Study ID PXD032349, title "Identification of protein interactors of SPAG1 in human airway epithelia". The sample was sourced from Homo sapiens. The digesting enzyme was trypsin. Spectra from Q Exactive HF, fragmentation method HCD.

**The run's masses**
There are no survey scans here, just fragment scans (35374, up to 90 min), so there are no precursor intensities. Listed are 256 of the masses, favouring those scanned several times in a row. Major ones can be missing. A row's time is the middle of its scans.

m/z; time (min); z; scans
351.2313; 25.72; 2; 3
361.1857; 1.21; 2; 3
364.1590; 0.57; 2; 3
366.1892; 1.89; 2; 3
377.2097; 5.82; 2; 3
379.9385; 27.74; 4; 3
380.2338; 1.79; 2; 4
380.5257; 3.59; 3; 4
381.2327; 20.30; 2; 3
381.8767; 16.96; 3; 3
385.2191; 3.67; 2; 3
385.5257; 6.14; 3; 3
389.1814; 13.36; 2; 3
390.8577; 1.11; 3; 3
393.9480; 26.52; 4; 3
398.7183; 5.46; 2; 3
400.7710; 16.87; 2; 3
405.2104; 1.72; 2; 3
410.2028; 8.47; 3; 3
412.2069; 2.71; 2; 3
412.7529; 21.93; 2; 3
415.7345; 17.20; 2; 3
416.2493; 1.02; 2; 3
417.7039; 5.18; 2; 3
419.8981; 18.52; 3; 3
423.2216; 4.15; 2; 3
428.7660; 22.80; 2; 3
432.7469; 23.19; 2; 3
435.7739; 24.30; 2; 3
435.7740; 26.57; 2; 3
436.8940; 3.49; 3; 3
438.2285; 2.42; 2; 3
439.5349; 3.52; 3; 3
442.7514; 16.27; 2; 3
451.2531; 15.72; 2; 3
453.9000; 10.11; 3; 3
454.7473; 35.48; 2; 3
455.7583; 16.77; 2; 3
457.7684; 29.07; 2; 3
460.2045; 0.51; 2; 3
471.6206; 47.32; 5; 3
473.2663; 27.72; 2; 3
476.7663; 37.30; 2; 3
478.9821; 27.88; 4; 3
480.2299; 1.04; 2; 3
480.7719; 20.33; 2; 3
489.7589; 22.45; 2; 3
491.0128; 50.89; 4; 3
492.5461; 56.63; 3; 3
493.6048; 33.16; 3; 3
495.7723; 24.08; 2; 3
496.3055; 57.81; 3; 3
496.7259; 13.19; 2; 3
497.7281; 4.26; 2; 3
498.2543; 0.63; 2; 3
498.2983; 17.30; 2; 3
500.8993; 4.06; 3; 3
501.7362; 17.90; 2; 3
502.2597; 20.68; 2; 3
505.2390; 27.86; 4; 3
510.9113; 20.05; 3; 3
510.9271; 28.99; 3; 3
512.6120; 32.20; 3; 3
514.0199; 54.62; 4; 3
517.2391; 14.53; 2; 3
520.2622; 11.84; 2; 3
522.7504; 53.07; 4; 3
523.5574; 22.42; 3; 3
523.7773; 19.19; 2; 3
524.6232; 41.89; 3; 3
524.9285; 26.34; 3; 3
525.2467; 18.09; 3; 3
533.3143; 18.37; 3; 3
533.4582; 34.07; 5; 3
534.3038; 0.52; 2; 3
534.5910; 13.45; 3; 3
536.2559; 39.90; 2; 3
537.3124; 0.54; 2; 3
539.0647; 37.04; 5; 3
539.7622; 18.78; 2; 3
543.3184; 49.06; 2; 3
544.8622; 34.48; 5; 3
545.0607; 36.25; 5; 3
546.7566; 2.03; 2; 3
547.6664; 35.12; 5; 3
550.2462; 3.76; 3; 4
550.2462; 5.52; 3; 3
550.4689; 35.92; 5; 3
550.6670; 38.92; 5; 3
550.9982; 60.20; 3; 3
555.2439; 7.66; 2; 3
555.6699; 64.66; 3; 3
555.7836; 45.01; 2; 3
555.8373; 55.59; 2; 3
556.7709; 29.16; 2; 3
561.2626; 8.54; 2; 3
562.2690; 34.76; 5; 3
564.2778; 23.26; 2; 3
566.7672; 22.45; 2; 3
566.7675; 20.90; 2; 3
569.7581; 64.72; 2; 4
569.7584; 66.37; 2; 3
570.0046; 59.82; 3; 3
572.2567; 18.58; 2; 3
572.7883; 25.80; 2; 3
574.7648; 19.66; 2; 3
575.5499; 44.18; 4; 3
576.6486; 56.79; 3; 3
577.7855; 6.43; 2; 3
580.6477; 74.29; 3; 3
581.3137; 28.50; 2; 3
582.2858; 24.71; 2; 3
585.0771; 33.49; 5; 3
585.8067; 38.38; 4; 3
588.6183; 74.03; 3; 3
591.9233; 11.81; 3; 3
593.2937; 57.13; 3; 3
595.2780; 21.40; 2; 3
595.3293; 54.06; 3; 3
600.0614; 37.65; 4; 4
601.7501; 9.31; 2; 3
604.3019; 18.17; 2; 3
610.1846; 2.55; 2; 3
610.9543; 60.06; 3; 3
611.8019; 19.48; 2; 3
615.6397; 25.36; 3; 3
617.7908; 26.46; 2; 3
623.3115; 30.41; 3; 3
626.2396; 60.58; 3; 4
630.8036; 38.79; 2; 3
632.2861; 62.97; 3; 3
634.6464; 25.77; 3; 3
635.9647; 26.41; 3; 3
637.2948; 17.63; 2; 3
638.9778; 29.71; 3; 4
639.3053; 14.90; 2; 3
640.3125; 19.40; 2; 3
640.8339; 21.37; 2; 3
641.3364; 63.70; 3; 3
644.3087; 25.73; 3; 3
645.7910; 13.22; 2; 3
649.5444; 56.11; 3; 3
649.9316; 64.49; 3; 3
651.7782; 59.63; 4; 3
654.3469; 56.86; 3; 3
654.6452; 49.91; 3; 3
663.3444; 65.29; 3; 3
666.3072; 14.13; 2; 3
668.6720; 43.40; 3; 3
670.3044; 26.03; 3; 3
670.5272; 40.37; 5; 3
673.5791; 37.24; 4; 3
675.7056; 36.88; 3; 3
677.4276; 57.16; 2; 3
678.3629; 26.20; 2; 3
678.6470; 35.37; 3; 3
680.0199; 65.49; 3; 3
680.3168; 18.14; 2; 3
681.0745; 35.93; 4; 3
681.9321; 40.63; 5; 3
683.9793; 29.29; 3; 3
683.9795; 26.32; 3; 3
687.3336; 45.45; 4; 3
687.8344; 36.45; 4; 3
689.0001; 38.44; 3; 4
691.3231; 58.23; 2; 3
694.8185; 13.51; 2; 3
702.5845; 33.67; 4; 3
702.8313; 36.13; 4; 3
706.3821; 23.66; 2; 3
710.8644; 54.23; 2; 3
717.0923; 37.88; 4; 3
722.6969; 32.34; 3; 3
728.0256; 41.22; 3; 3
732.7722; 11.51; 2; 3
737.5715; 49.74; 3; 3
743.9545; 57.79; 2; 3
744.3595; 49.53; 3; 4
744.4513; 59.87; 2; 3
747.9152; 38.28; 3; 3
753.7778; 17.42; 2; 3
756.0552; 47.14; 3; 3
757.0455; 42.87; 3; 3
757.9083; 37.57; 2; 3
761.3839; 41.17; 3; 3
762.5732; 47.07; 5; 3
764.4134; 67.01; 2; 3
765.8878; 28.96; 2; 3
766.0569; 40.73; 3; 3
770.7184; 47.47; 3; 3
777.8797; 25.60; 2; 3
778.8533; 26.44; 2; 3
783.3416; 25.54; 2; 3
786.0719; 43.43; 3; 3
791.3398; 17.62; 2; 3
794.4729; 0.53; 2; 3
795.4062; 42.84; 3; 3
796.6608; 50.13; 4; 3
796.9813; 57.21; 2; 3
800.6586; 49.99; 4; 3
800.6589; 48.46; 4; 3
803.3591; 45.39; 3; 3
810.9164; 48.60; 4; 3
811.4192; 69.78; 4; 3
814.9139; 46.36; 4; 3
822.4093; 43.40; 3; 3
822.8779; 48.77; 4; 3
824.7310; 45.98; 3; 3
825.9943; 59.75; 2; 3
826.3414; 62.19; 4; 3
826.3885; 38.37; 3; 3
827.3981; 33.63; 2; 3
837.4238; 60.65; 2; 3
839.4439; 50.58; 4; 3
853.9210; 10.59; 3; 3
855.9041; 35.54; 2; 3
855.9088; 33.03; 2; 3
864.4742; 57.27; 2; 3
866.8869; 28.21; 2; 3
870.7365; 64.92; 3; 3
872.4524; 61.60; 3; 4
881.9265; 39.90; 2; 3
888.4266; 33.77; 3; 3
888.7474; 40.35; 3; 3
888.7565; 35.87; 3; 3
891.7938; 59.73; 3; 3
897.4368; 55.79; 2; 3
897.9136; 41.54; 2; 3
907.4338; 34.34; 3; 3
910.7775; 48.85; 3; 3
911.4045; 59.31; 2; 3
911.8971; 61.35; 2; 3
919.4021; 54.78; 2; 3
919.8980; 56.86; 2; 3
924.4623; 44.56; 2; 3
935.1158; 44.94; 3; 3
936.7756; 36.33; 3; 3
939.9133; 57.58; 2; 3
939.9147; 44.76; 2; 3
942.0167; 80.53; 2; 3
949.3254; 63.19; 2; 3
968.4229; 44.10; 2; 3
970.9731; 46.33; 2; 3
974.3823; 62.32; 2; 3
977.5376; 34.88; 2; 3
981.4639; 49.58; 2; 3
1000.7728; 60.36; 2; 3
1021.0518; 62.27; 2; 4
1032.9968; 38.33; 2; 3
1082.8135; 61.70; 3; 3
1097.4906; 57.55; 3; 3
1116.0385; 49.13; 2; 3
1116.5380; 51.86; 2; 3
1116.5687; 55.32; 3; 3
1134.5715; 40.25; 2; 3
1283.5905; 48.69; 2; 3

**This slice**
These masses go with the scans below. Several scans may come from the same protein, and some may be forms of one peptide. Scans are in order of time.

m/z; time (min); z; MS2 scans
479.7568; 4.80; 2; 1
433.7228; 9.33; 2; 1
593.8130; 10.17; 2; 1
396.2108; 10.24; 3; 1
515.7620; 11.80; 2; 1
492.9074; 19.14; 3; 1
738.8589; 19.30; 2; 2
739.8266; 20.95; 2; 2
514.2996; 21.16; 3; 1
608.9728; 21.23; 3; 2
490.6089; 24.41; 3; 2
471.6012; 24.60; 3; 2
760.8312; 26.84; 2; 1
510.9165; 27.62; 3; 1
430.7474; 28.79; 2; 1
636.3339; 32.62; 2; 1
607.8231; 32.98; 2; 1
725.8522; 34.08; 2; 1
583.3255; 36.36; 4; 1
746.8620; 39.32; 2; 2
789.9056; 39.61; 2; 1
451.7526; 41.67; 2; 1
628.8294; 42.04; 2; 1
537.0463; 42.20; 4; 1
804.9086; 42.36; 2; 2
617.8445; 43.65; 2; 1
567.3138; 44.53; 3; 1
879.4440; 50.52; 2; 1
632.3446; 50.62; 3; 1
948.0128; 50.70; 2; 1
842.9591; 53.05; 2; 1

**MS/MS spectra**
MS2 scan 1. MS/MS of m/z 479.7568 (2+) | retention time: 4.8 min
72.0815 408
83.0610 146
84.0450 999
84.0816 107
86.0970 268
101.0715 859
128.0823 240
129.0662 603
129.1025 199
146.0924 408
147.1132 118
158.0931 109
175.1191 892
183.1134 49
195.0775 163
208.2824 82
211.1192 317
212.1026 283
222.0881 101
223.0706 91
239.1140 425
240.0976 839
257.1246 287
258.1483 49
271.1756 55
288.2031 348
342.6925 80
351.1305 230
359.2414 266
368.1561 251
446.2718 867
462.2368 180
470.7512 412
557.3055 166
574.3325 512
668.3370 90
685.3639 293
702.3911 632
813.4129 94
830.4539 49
Matched peaks: 175.12 y(1); 288.20 y(2); 359.24 y(3); 446.27 y(4); 574.33 y(5); 702.39 y(6); 830.45 y(7); 257.12 b(2); 158.09 y(1)-NH3; 271.18 y(2)-NH3; 557.31 y(5)-NH3; 685.36 y(6)-NH3; 342.69 y(6)-H2O^2; 239.11 b(2)-H2O; 240.10 b(2)-NH3; 368.16 b(3)-NH3; 101.07 a(1); 470.75 precursor-H2O^2; 84.05 immonium Q-NH3; 86.10 immonium L/I
Suggested sequence: QQQQSALR
Conf.: high

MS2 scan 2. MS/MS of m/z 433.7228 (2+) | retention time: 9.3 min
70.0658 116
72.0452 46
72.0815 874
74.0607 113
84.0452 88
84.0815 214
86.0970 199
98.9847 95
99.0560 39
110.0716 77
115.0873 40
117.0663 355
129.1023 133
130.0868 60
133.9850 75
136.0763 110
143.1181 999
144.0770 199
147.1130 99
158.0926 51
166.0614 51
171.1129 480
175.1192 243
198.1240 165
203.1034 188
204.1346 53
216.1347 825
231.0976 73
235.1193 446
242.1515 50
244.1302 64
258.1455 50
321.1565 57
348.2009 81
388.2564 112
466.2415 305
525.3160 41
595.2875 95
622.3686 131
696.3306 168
Matched peaks: 175.12 y(1); 466.24 y(4); 595.29 y(5); 696.33 y(6); 171.11 b(2); 158.09 y(1)-NH3; 321.16 y(2)-NH3; 143.12 a(2); 203.10 int(TE-CO); 231.10 int(TE); 72.08 immonium V; 74.06 immonium T; 84.05 immonium E-H2O; 136.08 immonium Y
Suggested sequence: AVTEGAYR
Conf.: high

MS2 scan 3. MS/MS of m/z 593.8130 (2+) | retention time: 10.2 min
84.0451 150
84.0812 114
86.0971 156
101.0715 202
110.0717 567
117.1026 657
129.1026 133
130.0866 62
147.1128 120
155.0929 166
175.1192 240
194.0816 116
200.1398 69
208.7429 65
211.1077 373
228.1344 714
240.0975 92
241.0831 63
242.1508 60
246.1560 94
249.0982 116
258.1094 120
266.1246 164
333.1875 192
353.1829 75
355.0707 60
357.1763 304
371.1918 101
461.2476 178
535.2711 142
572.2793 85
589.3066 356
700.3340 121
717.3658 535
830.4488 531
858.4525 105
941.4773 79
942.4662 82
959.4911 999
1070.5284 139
Matched peaks: 175.12 y(1); 246.16 y(2); 333.19 y(3); 461.25 y(4); 589.31 y(5); 717.37 y(6); 830.45 y(7); 959.49 y(8); 228.13 b(2); 357.18 b(3); 941.48 b(8); 572.28 y(5)-NH3; 700.33 y(6)-NH3; 942.47 y(8)-NH3; 1070.53 y(9)-NH3; 535.27 y(9)-H2O^2; 211.11 b(2)-NH3; 200.14 a(2); 240.10 int(QE-H2O); 242.15 int(LQ); 258.11 int(QE); 353.18 int(QEL-H2O); 371.19 int(QEL); 84.05 immonium E-H2O; 86.10 immonium L/I; 101.07 immonium Q
Suggested sequence: VQELQQQSAR
Conf.: high

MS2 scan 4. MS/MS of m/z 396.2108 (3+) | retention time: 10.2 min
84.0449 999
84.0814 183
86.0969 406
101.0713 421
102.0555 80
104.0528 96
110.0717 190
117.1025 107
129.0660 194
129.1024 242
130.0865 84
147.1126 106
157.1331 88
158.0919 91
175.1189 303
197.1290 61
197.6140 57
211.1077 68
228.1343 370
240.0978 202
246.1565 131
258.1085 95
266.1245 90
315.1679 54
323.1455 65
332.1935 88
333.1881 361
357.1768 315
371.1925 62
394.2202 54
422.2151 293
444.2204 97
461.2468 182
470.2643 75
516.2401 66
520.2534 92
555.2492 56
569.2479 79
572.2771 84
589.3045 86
Same neutral mass as scan 3, at another charge and at about the same time. Recurring here: scan 3's b(2), b(3), y(1), y(2), y(3), y(4) and y(5).
Matched peaks: 175.12 y(1); 246.16 y(2); 333.19 y(3); 461.25 y(4); 589.30 y(5); 228.13 b(2); 357.18 b(3); 470.26 b(4); 158.09 y(1)-NH3; 444.22 y(4)-NH3; 572.28 y(5)-NH3; 211.11 b(2)-NH3; 371.19 int(QEL); 84.04 immonium E-H2O; 86.10 immonium L/I; 101.07 immonium Q; 102.06 immonium E
Suggested sequence: VQELQQQSAR
Conf.: high

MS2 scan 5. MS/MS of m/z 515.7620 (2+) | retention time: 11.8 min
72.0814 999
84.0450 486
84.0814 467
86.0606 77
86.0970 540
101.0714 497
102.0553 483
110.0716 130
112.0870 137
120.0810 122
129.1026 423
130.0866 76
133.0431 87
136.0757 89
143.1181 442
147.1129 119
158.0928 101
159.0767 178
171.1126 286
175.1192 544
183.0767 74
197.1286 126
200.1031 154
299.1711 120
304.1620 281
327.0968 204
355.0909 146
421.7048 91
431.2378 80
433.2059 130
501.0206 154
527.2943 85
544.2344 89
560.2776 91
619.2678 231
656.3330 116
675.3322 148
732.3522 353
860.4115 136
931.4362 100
Matched peaks: 175.12 y(1); 304.16 y(2); 433.21 y(3); 619.27 y(4); 732.35 y(5); 860.41 y(6); 171.11 b(2); 299.17 b(3); 158.09 y(1)-NH3; 421.70 y(6)-H2O^2; 143.12 a(2); 200.10 int(AQ); 72.08 immonium V; 84.05 immonium E-H2O; 86.10 immonium L/I; 101.07 immonium Q; 102.06 immonium E; 112.09 immonium R-NH3
Suggested sequence: VAQLE[Carbamidomethyl]EER
Conf.: medium

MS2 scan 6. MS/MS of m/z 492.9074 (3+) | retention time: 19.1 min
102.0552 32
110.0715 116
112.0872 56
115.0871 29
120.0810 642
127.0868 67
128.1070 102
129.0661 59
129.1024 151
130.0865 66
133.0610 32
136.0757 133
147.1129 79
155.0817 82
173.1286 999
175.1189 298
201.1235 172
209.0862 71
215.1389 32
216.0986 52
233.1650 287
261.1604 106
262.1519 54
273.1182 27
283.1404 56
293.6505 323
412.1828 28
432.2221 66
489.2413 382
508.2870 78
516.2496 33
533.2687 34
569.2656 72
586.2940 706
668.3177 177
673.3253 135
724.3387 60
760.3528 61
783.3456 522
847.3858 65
Matched peaks: 175.12 y(1); 432.22 y(3); 489.24 y(4); 586.29 y(5); 293.65 y(5)^2; 673.33 y(6); 760.35 y(7); 847.39 y(8); 261.16 b(2); 533.27 b(5); 569.27 y(5)-NH3; 516.25 b(5)-NH3; 233.17 a(2); 127.09 int(GP-CO); 155.08 int(GP); 215.14 int(LT); 216.10 int(TN); 273.12 int(TNG); 283.14 int(PGQ); 412.18 int(PGQE); 102.06 immonium E; 112.09 immonium R-NH3; 120.08 immonium F
Suggested sequence: FLTNGPSSSPGQER
Conf.: high

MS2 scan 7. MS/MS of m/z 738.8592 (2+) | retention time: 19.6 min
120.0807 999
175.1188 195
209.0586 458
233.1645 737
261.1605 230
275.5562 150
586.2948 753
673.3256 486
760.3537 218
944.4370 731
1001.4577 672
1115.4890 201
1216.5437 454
Same neutral mass as scan 6, at another charge and at about the same time. Recurring here: scan 6's b(2), y(1), y(5), y(6) and y(7).
Matched peaks: 175.12 y(1); 586.29 y(5); 673.33 y(6); 760.35 y(7); 944.44 y(9); 1001.46 y(10); 1115.49 y(11); 1216.54 y(12); 261.16 b(2); 233.16 a(2); 120.08 immonium F
Suggested sequence: FLTNGPSSSPGQER
Conf.: high

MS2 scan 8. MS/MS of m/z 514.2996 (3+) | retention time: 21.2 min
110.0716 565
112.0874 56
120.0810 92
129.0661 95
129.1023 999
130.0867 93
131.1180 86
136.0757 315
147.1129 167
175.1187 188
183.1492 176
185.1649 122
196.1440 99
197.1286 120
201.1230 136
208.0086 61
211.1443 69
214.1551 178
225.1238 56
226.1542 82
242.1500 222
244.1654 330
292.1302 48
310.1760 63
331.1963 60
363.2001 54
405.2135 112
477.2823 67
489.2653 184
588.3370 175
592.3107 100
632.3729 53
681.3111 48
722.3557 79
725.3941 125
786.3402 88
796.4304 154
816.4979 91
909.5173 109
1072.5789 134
Matched peaks: 147.11 y(1); 244.17 y(2); 331.20 y(3); 489.27 y(5); 588.34 y(6); 725.39 y(7); 363.20 y(7)^2; 796.43 y(8); 909.52 y(9); 1072.58 y(10); 632.37 b(5); 816.50 b(7); 477.28 b(8)^2; 129.10 y(1)-H2O; 130.09 y(1)-NH3; 592.31 y(11)-NH3^2; 211.14 b(2)-NH3; 226.15 b(4)-H2O^2; 214.16 int(IQ-CO); 242.15 int(IQ); 292.13 int(QY); 405.21 int(IQY); 110.07 immonium H; 136.08 immonium Y
Suggested sequence: KVIQYLAHVASSPK
Conf.: high

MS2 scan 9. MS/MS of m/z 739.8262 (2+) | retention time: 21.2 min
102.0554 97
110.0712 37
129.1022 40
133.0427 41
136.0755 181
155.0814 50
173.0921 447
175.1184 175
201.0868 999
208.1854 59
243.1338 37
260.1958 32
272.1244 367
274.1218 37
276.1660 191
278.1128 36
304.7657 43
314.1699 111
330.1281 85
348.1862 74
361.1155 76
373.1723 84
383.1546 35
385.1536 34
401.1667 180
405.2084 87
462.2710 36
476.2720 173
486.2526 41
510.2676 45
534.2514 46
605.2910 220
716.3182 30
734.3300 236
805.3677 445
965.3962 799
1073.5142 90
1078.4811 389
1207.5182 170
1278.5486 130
Matched peaks: 175.12 y(1); 276.17 y(2); 405.21 y(3); 534.25 y(4); 605.29 y(5); 734.33 y(6); 805.37 y(7); 965.40 y(8); 1078.48 y(9); 1207.52 y(10); 201.09 b(2); 272.12 b(3); 401.17 b(4); 716.32 y(6)-H2O; 383.15 b(4)-H2O; 173.09 a(2); 373.17 a(4); 243.13 int(EL); 274.12 int(LC[Carbamidomethyl]); 314.17 int(AEL); 330.13 int(EAE); 361.12 int(C[Carbamidomethyl]AE); 102.06 immonium E; 133.04 immonium C(cam)
Suggested sequence: AEAELC[Carbamidomethyl]AEAEETR
Conf.: high

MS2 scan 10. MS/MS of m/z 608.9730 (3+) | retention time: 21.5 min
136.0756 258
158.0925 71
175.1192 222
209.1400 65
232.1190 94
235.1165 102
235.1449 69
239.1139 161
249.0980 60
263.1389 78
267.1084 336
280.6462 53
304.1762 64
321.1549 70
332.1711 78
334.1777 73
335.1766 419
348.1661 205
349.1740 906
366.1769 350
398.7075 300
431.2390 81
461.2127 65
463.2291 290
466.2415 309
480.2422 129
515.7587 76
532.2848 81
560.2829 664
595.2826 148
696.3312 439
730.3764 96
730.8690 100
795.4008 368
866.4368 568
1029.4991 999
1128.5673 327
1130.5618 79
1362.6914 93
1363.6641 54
Compared with scan 2, the neutral mass is about 958.47 Da heavier. Shared peaks include that scan's y(1), y(4), y(5) and y(6).
Matched peaks: 175.12 y(1); 466.24 y(4); 595.28 y(5); 696.33 y(6); 795.40 y(7); 866.44 y(8); 1029.50 y(9); 1128.57 y(10); 1362.69 y(12); 730.38 y(13)^2; 267.11 b(2); 366.18 b(3); 463.23 b(4); 232.12 b(4)^2; 560.28 b(5); 280.65 b(5)^2; 349.17 b(6)^2; 398.71 b(7)^2; 480.24 b(8)^2; 515.76 b(9)^2; 158.09 y(1)-NH3; 321.15 y(2)-NH3; 249.10 b(2)-H2O; 348.17 b(3)-H2O; 239.11 a(2); 532.28 a(5); 235.14 int(VY-CO); 263.14 int(VY); 332.17 int(PPH); 334.18 int(VYA); 431.24 int(VPPH); 136.08 immonium Y
Suggested sequence: HEVPPHVYAVTEGAYR
Conf.: high

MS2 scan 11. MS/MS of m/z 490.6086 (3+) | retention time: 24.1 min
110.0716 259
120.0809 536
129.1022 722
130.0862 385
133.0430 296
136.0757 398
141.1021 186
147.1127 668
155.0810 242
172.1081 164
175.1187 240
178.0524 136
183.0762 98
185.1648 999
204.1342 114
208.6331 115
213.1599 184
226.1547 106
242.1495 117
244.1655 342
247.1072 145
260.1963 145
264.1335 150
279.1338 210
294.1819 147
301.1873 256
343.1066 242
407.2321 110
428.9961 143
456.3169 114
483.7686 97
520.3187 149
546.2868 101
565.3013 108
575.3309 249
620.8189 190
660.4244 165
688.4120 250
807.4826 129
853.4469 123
Matched peaks: 147.11 y(1); 244.17 y(2); 853.45 y(8); 483.77 y(9)^2; 565.30 y(10)^2; 213.16 b(2); 688.41 b(6); 129.10 y(1)-H2O; 130.09 y(1)-NH3; 226.15 y(2)-H2O; 620.82 y(11)-NH3^2; 185.16 a(2); 242.15 int(IQ); 110.07 immonium H; 136.08 immonium Y
Suggested sequence: VIQYLAH[Carbamidomethyl]VASSPK
Conf.: very low

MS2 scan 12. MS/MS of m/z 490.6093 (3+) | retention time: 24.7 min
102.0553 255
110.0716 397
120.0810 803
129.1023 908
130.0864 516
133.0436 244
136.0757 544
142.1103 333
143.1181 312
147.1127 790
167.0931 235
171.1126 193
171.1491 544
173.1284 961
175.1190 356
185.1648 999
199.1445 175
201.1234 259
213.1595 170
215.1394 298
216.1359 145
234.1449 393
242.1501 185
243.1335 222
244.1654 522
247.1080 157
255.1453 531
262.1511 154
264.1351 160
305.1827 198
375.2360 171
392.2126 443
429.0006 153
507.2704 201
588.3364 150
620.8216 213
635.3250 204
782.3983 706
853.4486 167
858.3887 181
Matched peaks: 147.11 y(1); 244.17 y(2); 588.34 y(6); 853.45 y(8); 213.16 b(2); 129.10 y(1)-H2O; 130.09 y(1)-NH3; 620.82 y(11)-NH3^2; 185.16 a(2); 110.07 immonium H; 136.08 immonium Y
Suggested sequence: VIQYLAH[Carbamidomethyl]VASSPK
Conf.: low

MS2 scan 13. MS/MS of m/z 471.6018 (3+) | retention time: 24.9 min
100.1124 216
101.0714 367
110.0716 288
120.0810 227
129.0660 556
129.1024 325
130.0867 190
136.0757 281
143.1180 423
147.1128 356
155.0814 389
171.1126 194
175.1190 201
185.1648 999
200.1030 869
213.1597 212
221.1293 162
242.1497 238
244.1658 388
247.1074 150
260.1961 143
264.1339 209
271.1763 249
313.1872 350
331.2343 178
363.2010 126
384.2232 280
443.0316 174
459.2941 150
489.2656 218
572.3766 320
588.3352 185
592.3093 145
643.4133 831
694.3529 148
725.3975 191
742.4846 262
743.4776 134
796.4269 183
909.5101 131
Relative to scan 8, the neutral mass is about 128.09 Da lighter. Recurring here: scan 8's y(1), y(2), y(5), y(6), y(7), y(7)^2, y(8) and y(9).
Matched peaks: 147.11 y(1); 244.17 y(2); 489.27 y(5); 588.34 y(6); 725.40 y(7); 363.20 y(7)^2; 796.43 y(8); 909.51 y(9); 213.16 b(2); 129.10 y(1)-H2O; 130.09 y(1)-NH3; 313.19 y(3)-H2O; 592.31 y(11)-NH3^2; 185.16 a(2); 101.07 immonium Q; 110.07 immonium H; 136.08 immonium Y
Suggested sequence: VIQYLAHVASSPK
Conf.: high

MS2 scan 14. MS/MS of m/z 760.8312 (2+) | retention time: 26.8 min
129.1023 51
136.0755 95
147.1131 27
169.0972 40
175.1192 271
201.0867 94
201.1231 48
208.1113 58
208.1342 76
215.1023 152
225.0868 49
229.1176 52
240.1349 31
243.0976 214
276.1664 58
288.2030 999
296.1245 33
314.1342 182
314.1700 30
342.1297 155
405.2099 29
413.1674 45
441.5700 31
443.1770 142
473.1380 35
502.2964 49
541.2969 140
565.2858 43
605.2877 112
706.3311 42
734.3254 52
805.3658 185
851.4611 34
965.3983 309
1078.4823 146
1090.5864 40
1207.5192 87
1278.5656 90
Compared with scan 9, the neutral mass is about 42.01 Da heavier. Recurring here: that scan's y(2), y(3), y(5), y(6), y(7), y(8), y(9) and y(10). Moved by the same mass: that scan's b(2) to 243.10, b(3) to 314.13, b(4) to 443.18.
Matched peaks: 175.12 y(1); 276.17 y(2); 405.21 y(3); 605.29 y(5); 734.33 y(6); 805.37 y(7); 965.40 y(8); 1078.48 y(9); 1207.52 y(10); 1278.57 y(11); 243.10 b(2); 314.13 b(3); 443.18 b(4); 225.09 b(2)-H2O; 296.12 b(3)-H2O; 215.10 a(2); 201.09 int(EA); 314.17 int(AEL)
Suggested sequence: [Acetyl]-AEAELC[Carbamidomethyl]AEAEETR
Conf.: fairly high

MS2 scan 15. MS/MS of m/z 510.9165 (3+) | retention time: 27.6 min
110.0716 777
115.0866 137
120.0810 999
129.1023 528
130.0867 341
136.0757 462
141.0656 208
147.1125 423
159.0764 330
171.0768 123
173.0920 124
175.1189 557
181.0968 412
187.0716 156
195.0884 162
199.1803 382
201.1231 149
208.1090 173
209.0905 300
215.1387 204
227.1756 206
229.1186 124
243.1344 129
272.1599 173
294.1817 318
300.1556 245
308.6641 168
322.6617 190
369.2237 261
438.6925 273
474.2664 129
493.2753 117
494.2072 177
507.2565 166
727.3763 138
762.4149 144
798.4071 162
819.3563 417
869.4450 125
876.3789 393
Matched peaks: 175.12 y(1); 876.38 y(6); 438.69 y(6)^2; 187.07 b(2); 300.16 b(3); 494.21 y(7)-H2O^2; 159.08 a(2); 272.16 a(3); 110.07 immonium H; 136.08 immonium Y
Suggested sequence: ADLLLEPC[Carbamidomethyl]SH[Carbamidomethyl]YR
Conf.: very low

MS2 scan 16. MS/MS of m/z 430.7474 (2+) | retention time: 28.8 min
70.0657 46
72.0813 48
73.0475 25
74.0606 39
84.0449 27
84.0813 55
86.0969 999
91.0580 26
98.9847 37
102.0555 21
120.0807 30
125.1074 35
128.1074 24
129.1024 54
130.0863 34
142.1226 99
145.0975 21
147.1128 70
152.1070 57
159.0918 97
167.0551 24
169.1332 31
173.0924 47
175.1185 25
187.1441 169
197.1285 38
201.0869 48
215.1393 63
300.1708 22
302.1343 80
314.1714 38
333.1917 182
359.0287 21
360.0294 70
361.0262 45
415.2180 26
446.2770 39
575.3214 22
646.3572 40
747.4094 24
Matched peaks: 147.11 y(1); 333.19 y(2); 446.28 y(3); 575.32 y(4); 646.36 y(5); 747.41 y(6); 215.14 b(2); 415.22 b(4); 129.10 y(1)-H2O; 130.09 y(1)-NH3; 197.13 b(2)-H2O; 187.14 a(2); 145.10 int(TA-CO); 173.09 int(TA); 201.09 int(AE); 300.17 int(IW); 302.13 int(TAE); 314.17 int(AEI); 74.06 immonium T; 84.04 immonium E-H2O; 84.08 immonium K-NH3; 86.10 immonium L/I; 102.06 immonium E; 159.09 immonium W
Suggested sequence: LTAEIWK
Conf.: high

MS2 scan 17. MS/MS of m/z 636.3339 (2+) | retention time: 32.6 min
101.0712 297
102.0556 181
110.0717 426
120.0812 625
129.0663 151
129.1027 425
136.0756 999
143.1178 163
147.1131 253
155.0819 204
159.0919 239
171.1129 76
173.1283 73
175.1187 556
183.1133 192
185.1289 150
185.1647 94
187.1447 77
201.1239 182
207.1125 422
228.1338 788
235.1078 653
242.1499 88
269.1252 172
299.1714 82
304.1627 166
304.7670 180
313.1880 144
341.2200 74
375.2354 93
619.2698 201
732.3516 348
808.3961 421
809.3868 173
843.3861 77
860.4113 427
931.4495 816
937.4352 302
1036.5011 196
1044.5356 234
Matched peaks: 175.12 y(1); 304.16 y(2); 619.27 y(4); 732.35 y(5); 860.41 y(6); 931.45 y(7); 1044.54 y(8); 129.07 b(2); 228.13 b(3); 341.22 b(4); 843.39 y(6)-NH3; 101.07 a(2); 313.19 int(LAQ); 102.06 immonium E
Suggested sequence: AGVLAQLE[Carbamidomethyl]EER
Conf.: low
Other possibilities: AGVLAQLEE[Carbamidomethyl]ER - very low
Positional isomers that this scan does not fully resolve.

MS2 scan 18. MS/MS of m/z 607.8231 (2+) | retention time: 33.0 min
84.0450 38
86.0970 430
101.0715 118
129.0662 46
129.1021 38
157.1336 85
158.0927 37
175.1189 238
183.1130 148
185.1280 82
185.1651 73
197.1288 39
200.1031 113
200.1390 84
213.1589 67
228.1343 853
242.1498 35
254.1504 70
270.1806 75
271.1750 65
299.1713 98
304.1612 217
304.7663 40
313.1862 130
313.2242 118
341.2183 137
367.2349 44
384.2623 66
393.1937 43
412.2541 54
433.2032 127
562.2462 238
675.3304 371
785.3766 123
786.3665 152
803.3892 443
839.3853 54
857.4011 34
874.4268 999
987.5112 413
Matched peaks: 175.12 y(1); 304.16 y(2); 433.20 y(3); 562.25 y(4); 675.33 y(5); 803.39 y(6); 874.43 y(7); 987.51 y(8); 129.07 b(2); 228.13 b(3); 341.22 b(4); 412.25 b(5); 158.09 y(1)-NH3; 785.38 y(6)-H2O; 786.37 y(6)-NH3; 393.19 y(6)-H2O^2; 857.40 y(7)-NH3; 101.07 a(2); 200.14 a(3); 313.22 a(4); 384.26 a(5); 157.13 int(LA-CO); 185.13 int(LA); 185.17 int(VL-CO); 200.10 int(AQ); 213.16 int(VL); 242.15 int(QL); 270.18 int(GVL); 313.19 int(LAQ); 84.05 immonium E-H2O; 86.10 immonium L/I
Suggested sequence: AGVLAQLEEER
Conf.: high

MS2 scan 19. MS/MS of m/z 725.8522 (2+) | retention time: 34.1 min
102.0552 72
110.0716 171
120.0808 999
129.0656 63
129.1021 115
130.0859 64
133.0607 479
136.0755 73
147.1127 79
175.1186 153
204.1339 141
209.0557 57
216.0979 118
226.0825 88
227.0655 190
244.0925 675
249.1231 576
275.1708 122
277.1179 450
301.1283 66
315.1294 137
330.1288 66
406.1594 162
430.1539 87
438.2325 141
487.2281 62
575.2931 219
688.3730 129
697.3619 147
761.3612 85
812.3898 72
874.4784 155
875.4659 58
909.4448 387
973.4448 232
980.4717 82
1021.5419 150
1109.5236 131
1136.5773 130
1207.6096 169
Matched peaks: 147.11 y(1); 204.13 y(2); 275.17 y(3); 438.23 y(4); 575.29 y(5); 688.37 y(6); 874.48 y(8); 1021.54 y(9); 1136.58 y(10); 1207.61 y(11); 244.09 b(2); 315.13 b(3); 430.15 b(4); 129.10 y(1)-H2O; 130.09 y(1)-NH3; 226.08 b(2)-H2O; 227.07 b(2)-NH3; 216.10 a(2); 129.07 int(AG); 301.13 int(HY); 110.07 immonium H; 120.08 immonium F; 136.08 immonium Y
Suggested sequence: DQADFSVLHYAGK
Conf.: high

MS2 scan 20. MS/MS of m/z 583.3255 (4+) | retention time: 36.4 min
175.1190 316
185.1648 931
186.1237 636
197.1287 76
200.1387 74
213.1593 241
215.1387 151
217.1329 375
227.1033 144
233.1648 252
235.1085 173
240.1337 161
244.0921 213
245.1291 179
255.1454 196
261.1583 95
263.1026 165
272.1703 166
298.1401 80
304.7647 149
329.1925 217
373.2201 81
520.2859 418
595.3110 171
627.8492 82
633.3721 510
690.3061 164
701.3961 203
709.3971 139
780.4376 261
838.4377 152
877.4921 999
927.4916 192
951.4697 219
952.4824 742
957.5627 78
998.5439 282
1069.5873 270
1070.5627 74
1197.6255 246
Matched peaks: 175.12 y(1); 272.17 y(2); 373.22 y(3); 520.29 y(4); 633.37 y(5); 780.44 y(6); 877.49 y(7); 186.12 b(1); 957.56 b(9); 627.85 b(12)^2; 255.15 y(2)-NH3; 240.13 b(2)-NH3; 217.13 b(4)-H2O^2; 1069.59 b(20)-H2O^2; 197.13 int(PV); 227.10 int(PE); 233.16 int(FL-CO); 245.13 int(PF); 261.16 int(FL); 298.14 int(PEA)
Suggested sequence: [Carbamidomethyl]-KAPPRPGPVPEAAQPFLFTPR
Conf.: low
Other possibilities: K[Carbamidomethyl]APPRPGPVPEAAQPFLFTPR - very low
Positional isomers that this scan does not fully resolve.

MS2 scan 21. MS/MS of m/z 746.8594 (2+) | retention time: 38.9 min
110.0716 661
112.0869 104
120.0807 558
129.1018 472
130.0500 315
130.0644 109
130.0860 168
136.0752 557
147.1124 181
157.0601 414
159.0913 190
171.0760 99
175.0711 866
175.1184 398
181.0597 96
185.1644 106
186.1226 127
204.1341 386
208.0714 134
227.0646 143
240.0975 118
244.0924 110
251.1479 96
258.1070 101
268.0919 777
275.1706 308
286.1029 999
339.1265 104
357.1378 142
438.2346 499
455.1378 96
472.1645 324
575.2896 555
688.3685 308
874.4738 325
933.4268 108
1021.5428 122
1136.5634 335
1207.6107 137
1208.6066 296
Relative to scan 19, the neutral mass is about 42.01 Da heavier. Shared peaks include that scan's y(3), y(4), y(5), y(6), y(8), y(9), y(10) and y(11). Shifted by that mass: that scan's b(2) to 286.10, b(3) to 357.14, b(4) to 472.16.
Matched peaks: 147.11 y(1); 204.13 y(2); 275.17 y(3); 438.23 y(4); 575.29 y(5); 688.37 y(6); 874.47 y(8); 1021.54 y(9); 1136.56 y(10); 1207.61 y(11); 286.10 b(2); 357.14 b(3); 472.16 b(4); 129.10 y(1)-H2O; 130.09 y(1)-NH3; 186.12 y(2)-H2O; 268.09 b(2)-H2O; 339.13 b(3)-H2O; 455.14 b(4)-NH3; 130.05 a(1); 258.11 a(2); 251.15 int(LH); 110.07 immonium H; 120.08 immonium F; 136.08 immonium Y
Suggested sequence: [Acetyl]-DQADFSVLHYAGK
Conf.: medium

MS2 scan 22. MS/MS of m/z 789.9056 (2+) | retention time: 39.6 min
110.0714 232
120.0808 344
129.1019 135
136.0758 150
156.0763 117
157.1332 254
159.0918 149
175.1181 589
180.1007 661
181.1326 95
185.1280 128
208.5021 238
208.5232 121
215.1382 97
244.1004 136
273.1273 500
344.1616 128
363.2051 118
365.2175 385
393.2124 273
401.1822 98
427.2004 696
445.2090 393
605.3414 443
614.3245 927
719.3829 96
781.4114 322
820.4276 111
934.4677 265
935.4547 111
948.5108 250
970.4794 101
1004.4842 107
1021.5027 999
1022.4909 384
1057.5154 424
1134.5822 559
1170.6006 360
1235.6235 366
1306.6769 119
Matched peaks: 175.12 y(1); 605.34 y(5); 719.38 y(6); 820.43 y(7); 934.47 y(8); 1021.50 y(9); 1134.58 y(10); 1235.62 y(11); 1306.68 y(12); 273.13 b(2); 344.16 b(3); 445.21 b(4); 1004.48 y(9)-NH3; 427.20 b(4)-H2O; 215.14 int(TL); 120.08 immonium F
Suggested sequence: [Formyl]-LMATLSNTNPSFVR
Conf.: fairly high

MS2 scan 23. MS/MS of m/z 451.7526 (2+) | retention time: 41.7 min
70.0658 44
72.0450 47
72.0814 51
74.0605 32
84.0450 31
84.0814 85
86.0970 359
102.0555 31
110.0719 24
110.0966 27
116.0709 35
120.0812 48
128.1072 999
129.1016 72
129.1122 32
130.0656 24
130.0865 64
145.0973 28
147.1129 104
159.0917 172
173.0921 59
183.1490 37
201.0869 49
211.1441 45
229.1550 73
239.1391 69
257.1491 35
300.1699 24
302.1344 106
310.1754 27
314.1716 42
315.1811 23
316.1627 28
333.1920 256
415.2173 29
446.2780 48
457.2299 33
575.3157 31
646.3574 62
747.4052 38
Against scan 16, the neutral mass is about 42.01 Da heavier. Recurring here: that scan's y(1), y(2), y(3), y(4), y(5) and y(6). Shifted by that mass: scan 16's b(2) to 257.15, b(4) to 457.23.
Matched peaks: 147.11 y(1); 333.19 y(2); 446.28 y(3); 575.32 y(4); 646.36 y(5); 747.41 y(6); 257.15 b(2); 457.23 b(4); 129.10 y(1)-H2O; 130.09 y(1)-NH3; 315.18 y(2)-H2O; 316.16 y(2)-NH3; 239.14 b(2)-H2O; 310.18 b(3)-H2O; 128.11 a(1); 229.16 a(2); 145.10 int(TA-CO); 173.09 int(TA); 201.09 int(AE); 300.17 int(IW); 302.13 int(TAE); 314.17 int(AEI); 415.22 int(TAEI); 74.06 immonium T; 84.05 immonium E-H2O; 84.08 immonium K-NH3; 86.10 immonium L/I; 102.06 immonium E; 159.09 immonium W; 129.11 a(1)+i
Suggested sequence: [Acetyl]-LTAEIWK
Conf.: fairly high

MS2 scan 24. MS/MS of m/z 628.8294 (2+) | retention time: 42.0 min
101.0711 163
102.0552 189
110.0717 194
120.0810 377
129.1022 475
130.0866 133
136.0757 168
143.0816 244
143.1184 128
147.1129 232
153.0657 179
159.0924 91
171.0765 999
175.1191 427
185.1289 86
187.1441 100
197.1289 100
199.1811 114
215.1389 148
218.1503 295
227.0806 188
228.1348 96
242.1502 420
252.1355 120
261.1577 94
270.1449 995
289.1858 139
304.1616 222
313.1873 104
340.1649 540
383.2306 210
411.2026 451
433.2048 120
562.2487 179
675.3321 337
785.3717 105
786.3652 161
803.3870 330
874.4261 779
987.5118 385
Relative to scan 18, this peptide measures about 42.01 Da heavier. The peaks in common include scan 18's y(1), y(2), y(3), y(4), y(5), y(6), y(7) and y(8). Moved by the same mass: that scan's b(2) to 171.08, b(3) to 270.14, b(4) to 383.23.
Matched peaks: 175.12 y(1); 304.16 y(2); 433.20 y(3); 562.25 y(4); 675.33 y(5); 803.39 y(6); 874.43 y(7); 987.51 y(8); 171.08 b(2); 270.14 b(3); 383.23 b(4); 785.37 y(6)-H2O; 786.37 y(6)-NH3; 153.07 b(2)-H2O; 252.14 b(3)-H2O; 143.08 a(2); 242.15 a(3); 185.13 int(LA); 313.19 int(LAQ); 101.07 immonium Q; 102.06 immonium E
Suggested sequence: [Acetyl]-AGVLAQLEEER
Conf.: fairly high

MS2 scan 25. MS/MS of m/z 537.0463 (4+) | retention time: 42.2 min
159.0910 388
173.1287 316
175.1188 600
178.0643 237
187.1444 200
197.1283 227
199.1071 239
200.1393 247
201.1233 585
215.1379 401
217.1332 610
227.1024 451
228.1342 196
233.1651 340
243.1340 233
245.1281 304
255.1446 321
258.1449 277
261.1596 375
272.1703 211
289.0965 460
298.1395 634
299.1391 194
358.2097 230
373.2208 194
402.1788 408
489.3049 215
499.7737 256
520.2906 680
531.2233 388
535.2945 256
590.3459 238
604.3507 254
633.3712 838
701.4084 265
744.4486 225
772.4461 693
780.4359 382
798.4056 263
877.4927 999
Matched peaks: 175.12 y(1); 272.17 y(2); 373.22 y(3); 520.29 y(4); 633.37 y(5); 780.44 y(6); 877.49 y(7); 772.45 b(8); 499.77 b(10)^2; 535.29 b(11)^2; 255.14 y(2)-NH3; 744.45 a(8); 298.14 int(PEA); 358.21 int(PFL)
Suggested sequence: APPRPGPVPEAAQPFLFTPR
Conf.: high
Further peaks fit a co-eluting peptide: C[Carbamidomethyl]QLEINFNTLQTK/3 at m/z 536.94, with 289.10 b(2); 402.18 b(3); 489.30 y(4); 531.22 b(4); 590.35 y(5)

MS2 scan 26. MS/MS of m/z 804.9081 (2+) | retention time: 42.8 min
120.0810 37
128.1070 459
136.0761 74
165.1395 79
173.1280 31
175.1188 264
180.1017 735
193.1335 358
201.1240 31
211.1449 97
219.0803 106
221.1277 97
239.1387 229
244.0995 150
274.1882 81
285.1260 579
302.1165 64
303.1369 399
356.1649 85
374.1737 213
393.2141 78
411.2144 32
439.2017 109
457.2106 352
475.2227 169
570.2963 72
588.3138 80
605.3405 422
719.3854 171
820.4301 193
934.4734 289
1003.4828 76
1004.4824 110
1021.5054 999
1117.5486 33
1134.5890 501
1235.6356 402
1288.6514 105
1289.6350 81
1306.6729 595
Relative to scan 22, the neutral mass is about 30.00 Da heavier. The peaks in common include scan 22's y(5), y(6), y(7), y(8), y(9), y(10), y(11) and y(12). Moved by the same mass: that scan's b(2) to 303.14, b(3) to 374.17, b(4) to 475.22.
Matched peaks: 175.12 y(1); 274.19 y(2); 605.34 y(5); 719.39 y(6); 820.43 y(7); 934.47 y(8); 1021.51 y(9); 1134.59 y(10); 1235.64 y(11); 1306.67 y(12); 303.14 b(2); 374.17 b(3); 475.22 b(4); 239.14 b(2)-CH4SO; 285.13 b(2)-H2O; 356.16 b(3)-H2O; 457.21 b(4)-H2O; 570.30 b(5)-H2O; 128.11 a(1); 173.13 int(LS-CO); 201.12 int(LS); 219.08 int(M[Oxidation]A); 120.08 immonium F
Suggested sequence: [Acetyl]-LM[Oxidation]ATLSNTNPSFVR
Conf.: fairly high

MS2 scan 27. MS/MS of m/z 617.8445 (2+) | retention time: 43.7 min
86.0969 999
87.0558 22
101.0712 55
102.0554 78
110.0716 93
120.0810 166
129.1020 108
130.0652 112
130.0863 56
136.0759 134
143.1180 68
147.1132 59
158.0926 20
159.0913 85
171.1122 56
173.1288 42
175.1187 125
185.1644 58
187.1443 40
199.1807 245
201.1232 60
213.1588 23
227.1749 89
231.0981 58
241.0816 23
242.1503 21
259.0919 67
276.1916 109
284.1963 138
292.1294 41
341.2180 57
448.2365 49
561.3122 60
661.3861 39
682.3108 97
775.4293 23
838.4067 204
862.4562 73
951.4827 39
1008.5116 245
Matched peaks: 175.12 y(1); 682.31 y(5); 838.41 y(7); 951.48 y(8); 1008.51 y(9); 227.17 b(2); 284.20 b(3); 158.09 y(1)-NH3; 199.18 a(2); 143.12 int(LG-CO); 171.11 int(LG); 173.13 int(VT-CO); 201.12 int(VT); 341.22 int(LGLG); 86.10 immonium L/I; 120.08 immonium F
Suggested sequence: LLGLGVTD[Carbamidomethyl]FSR
Conf.: medium

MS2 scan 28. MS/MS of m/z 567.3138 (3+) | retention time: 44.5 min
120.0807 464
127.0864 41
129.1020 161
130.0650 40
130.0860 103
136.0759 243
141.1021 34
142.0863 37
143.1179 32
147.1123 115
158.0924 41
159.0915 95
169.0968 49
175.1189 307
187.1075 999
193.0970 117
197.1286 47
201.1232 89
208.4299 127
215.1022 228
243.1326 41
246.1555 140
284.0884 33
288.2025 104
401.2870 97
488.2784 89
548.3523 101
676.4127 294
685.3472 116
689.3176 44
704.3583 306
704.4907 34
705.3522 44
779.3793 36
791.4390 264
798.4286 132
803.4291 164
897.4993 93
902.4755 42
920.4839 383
Matched peaks: 175.12 y(1); 246.16 y(2); 488.28 y(4); 704.36 y(6); 803.43 y(7); 685.35 b(5); 798.43 b(6); 897.50 b(7); 158.09 y(1)-NH3; 120.08 b(2)-H2O^2
Suggested sequence: KQE[Carbamidomethyl]LELVVSELEAR
Conf.: very low
Other possibilities: KQELE[Carbamidomethyl]LVVSELEAR - very low; [Carbamidomethyl]-KQELELVVSELEAR - very low; K[Carbamidomethyl]QELELVVSELEAR - very low
Positional isomers that this scan does not fully resolve.

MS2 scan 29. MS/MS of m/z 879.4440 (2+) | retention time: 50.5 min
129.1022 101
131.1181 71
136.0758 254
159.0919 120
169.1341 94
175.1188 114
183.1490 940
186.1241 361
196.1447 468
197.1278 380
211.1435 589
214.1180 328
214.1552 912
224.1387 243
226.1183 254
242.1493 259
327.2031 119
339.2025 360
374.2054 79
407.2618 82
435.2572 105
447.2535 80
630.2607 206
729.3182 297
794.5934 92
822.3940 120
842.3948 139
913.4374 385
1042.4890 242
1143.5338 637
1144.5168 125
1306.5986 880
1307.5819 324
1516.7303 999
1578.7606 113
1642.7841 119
Matched peaks: 175.12 y(1); 630.26 y(4); 729.32 y(5); 842.39 y(6); 913.44 y(7); 1042.49 y(8); 1143.53 y(9); 1306.60 y(10); 1516.73 y(12); 242.15 b(2); 339.20 b(3); 224.14 b(2)-H2O; 435.26 b(4)-NH3; 214.16 a(2); 183.15 int(LP-CO); 211.14 int(LP); 374.21 int(PIY); 136.08 immonium Y
Suggested sequence: QLPIYTEAIVEM[Dioxidation]YR
Conf.: fairly high

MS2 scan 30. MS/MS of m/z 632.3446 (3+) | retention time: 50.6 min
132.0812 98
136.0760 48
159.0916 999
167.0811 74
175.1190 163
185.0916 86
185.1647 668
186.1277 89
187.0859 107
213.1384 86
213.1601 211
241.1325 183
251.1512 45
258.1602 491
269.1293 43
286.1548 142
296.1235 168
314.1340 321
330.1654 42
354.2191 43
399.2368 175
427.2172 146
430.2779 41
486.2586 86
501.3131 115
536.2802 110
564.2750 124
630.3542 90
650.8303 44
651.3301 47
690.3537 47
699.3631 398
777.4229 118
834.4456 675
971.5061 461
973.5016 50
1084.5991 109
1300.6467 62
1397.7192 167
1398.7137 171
Matched peaks: 175.12 y(1); 430.28 y(4); 501.31 y(5); 630.35 y(6); 777.42 y(7); 834.45 y(8); 971.51 y(9); 486.26 y(9)^2; 1084.60 y(10); 1300.65 y(12); 650.83 y(12)^2; 1397.72 y(13); 699.36 y(13)^2; 213.16 b(2); 399.24 b(3); 690.35 y(13)-H2O^2; 185.16 a(2); 167.08 int(PS-H2O); 185.09 int(PS); 251.15 int(LH); 258.16 int(VW-CO); 286.15 int(VW); 296.12 int(PSE-H2O); 314.13 int(PSE); 330.17 int(SEL); 427.22 int(PSEL); 564.28 int(PSELH); 159.09 immonium W; 651.33 y(12)^2+i; 1398.71 y(13)+i
Suggested sequence: LVWVPSELHGFEAAALR
Conf.: high

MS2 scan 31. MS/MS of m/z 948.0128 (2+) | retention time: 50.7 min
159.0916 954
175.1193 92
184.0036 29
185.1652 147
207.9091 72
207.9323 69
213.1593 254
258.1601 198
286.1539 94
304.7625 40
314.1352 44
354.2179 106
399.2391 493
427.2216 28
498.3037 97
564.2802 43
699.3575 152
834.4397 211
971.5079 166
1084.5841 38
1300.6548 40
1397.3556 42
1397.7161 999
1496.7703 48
The same neutral mass as scan 30, in a different charge state and at about the same time. Shared peaks include scan 30's b(3), y(1), y(8), y(9), y(10), y(12), y(13) and y(13)^2.
Matched peaks: 175.12 y(1); 834.44 y(8); 971.51 y(9); 1084.58 y(10); 1300.65 y(12); 1397.72 y(13); 699.36 y(13)^2; 1496.77 y(14); 213.16 b(2); 399.24 b(3); 498.30 b(4); 185.17 a(2); 258.16 int(VW-CO); 286.15 int(VW); 314.14 int(PSE); 159.09 immonium W
Suggested sequence: LVWVPSELHGFEAAALR
Conf.: high

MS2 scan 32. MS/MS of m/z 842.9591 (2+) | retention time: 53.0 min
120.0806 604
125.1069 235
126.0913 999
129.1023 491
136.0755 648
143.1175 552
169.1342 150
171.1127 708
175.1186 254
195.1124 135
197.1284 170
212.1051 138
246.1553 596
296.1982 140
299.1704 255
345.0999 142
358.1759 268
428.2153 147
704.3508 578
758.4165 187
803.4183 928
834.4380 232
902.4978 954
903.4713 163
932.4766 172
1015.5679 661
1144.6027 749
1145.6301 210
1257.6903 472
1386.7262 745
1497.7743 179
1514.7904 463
Matched peaks: 175.12 y(1); 246.16 y(2); 704.35 y(6); 803.42 y(7); 902.50 y(8); 1015.57 y(9); 1144.60 y(10); 1257.69 y(11); 1386.73 y(12); 1514.79 y(13); 171.11 b(1); 299.17 b(2); 428.22 b(3); 358.18 y(3)-NH3; 1497.77 y(13)-NH3; 143.12 a(1); 834.44 precursor-NH3^2
Suggested sequence: [Acetyl]-KQELELVVSELEAR
Conf.: fairly high

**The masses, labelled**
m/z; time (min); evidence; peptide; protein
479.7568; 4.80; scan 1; QQQQSALR; MYH14
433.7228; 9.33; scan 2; AVTEGAYR; MYH14
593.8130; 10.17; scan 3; VQELQQQSAR; MYH14
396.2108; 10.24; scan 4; VQELQQQSAR; MYH14
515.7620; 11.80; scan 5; VAQLE[Carbamidomethyl]EER (uncertain); MYH14 (or a close relative), if the peptide is right
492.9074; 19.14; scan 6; FLTNGPSSSPGQER; MYH14
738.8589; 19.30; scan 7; FLTNGPSSSPGQER; MYH14
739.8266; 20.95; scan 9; AEAELC[Carbamidomethyl]AEAEETR; MYH14
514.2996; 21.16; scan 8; KVIQYLAHVASSPK; MYH14
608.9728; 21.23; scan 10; HEVPPHVYAVTEGAYR; MYH14
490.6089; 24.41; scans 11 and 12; VIQYLAH[Carbamidomethyl]VASSPK (only a guess); MYH14, if the peptide is right
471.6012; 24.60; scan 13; VIQYLAHVASSPK; MYH14
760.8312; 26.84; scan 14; [Acetyl]-AEAELC[Carbamidomethyl]AEAEETR; MYH14
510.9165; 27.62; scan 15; ADLLLEPC[Carbamidomethyl]SH[Carbamidomethyl]YR (only a guess); MYH14, if the peptide is right
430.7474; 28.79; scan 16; LTAEIWK; MYH14
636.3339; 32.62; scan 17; AGVLAQLE[Carbamidomethyl]EER (only a guess); MYH14, if the peptide is right
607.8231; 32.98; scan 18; AGVLAQLEEER; MYH14
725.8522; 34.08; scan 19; DQADFSVLHYAGK; MYH14
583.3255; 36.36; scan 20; [Carbamidomethyl]-KAPPRPGPVPEAAQPFLFTPR (only a guess); MYH14, if the peptide is right
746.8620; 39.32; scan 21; [Acetyl]-DQADFSVLHYAGK (uncertain); MYH14, if the peptide is right
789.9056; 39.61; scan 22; [Formyl]-LMATLSNTNPSFVR; MYH14
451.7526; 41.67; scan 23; [Acetyl]-LTAEIWK; MYH14
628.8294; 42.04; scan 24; [Acetyl]-AGVLAQLEEER; MYH14
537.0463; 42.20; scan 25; APPRPGPVPEAAQPFLFTPR; MYH14
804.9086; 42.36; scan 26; [Acetyl]-LM[Oxidation]ATLSNTNPSFVR; MYH14
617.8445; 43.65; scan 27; LLGLGVTD[Carbamidomethyl]FSR (uncertain); MYH14, if the peptide is right
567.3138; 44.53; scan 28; KQE[Carbamidomethyl]LELVVSELEAR (only a guess); MYH14, if the peptide is right
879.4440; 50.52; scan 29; QLPIYTEAIVEM[Dioxidation]YR; MYH14
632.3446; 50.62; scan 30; LVWVPSELHGFEAAALR; MYH14
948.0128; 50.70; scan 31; LVWVPSELHGFEAAALR; MYH14
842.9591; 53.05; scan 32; [Acetyl]-KQELELVVSELEAR; MYH14

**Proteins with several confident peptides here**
- Scans 1, 2, 3, 4, 6, 7, 8, 9, 10, 13, 14, 16, 18, 19, 22, 23, 24, 25, 26, 29, 30, 31 and 32: 16 peptides of Myosin-14 (MYH14, Q7Z406). These scans cover residues 13-32, 55-71, 150-163, 168-183, 210-223, 329-342, 590-602, 633-639, 681-694, 789-799, 827-834, 881-890, 915-927 and 934-947 of its 1995 residues. Scans 5, 11, 12, 15, 17, 20, 21, 27 and 28 may belong here too.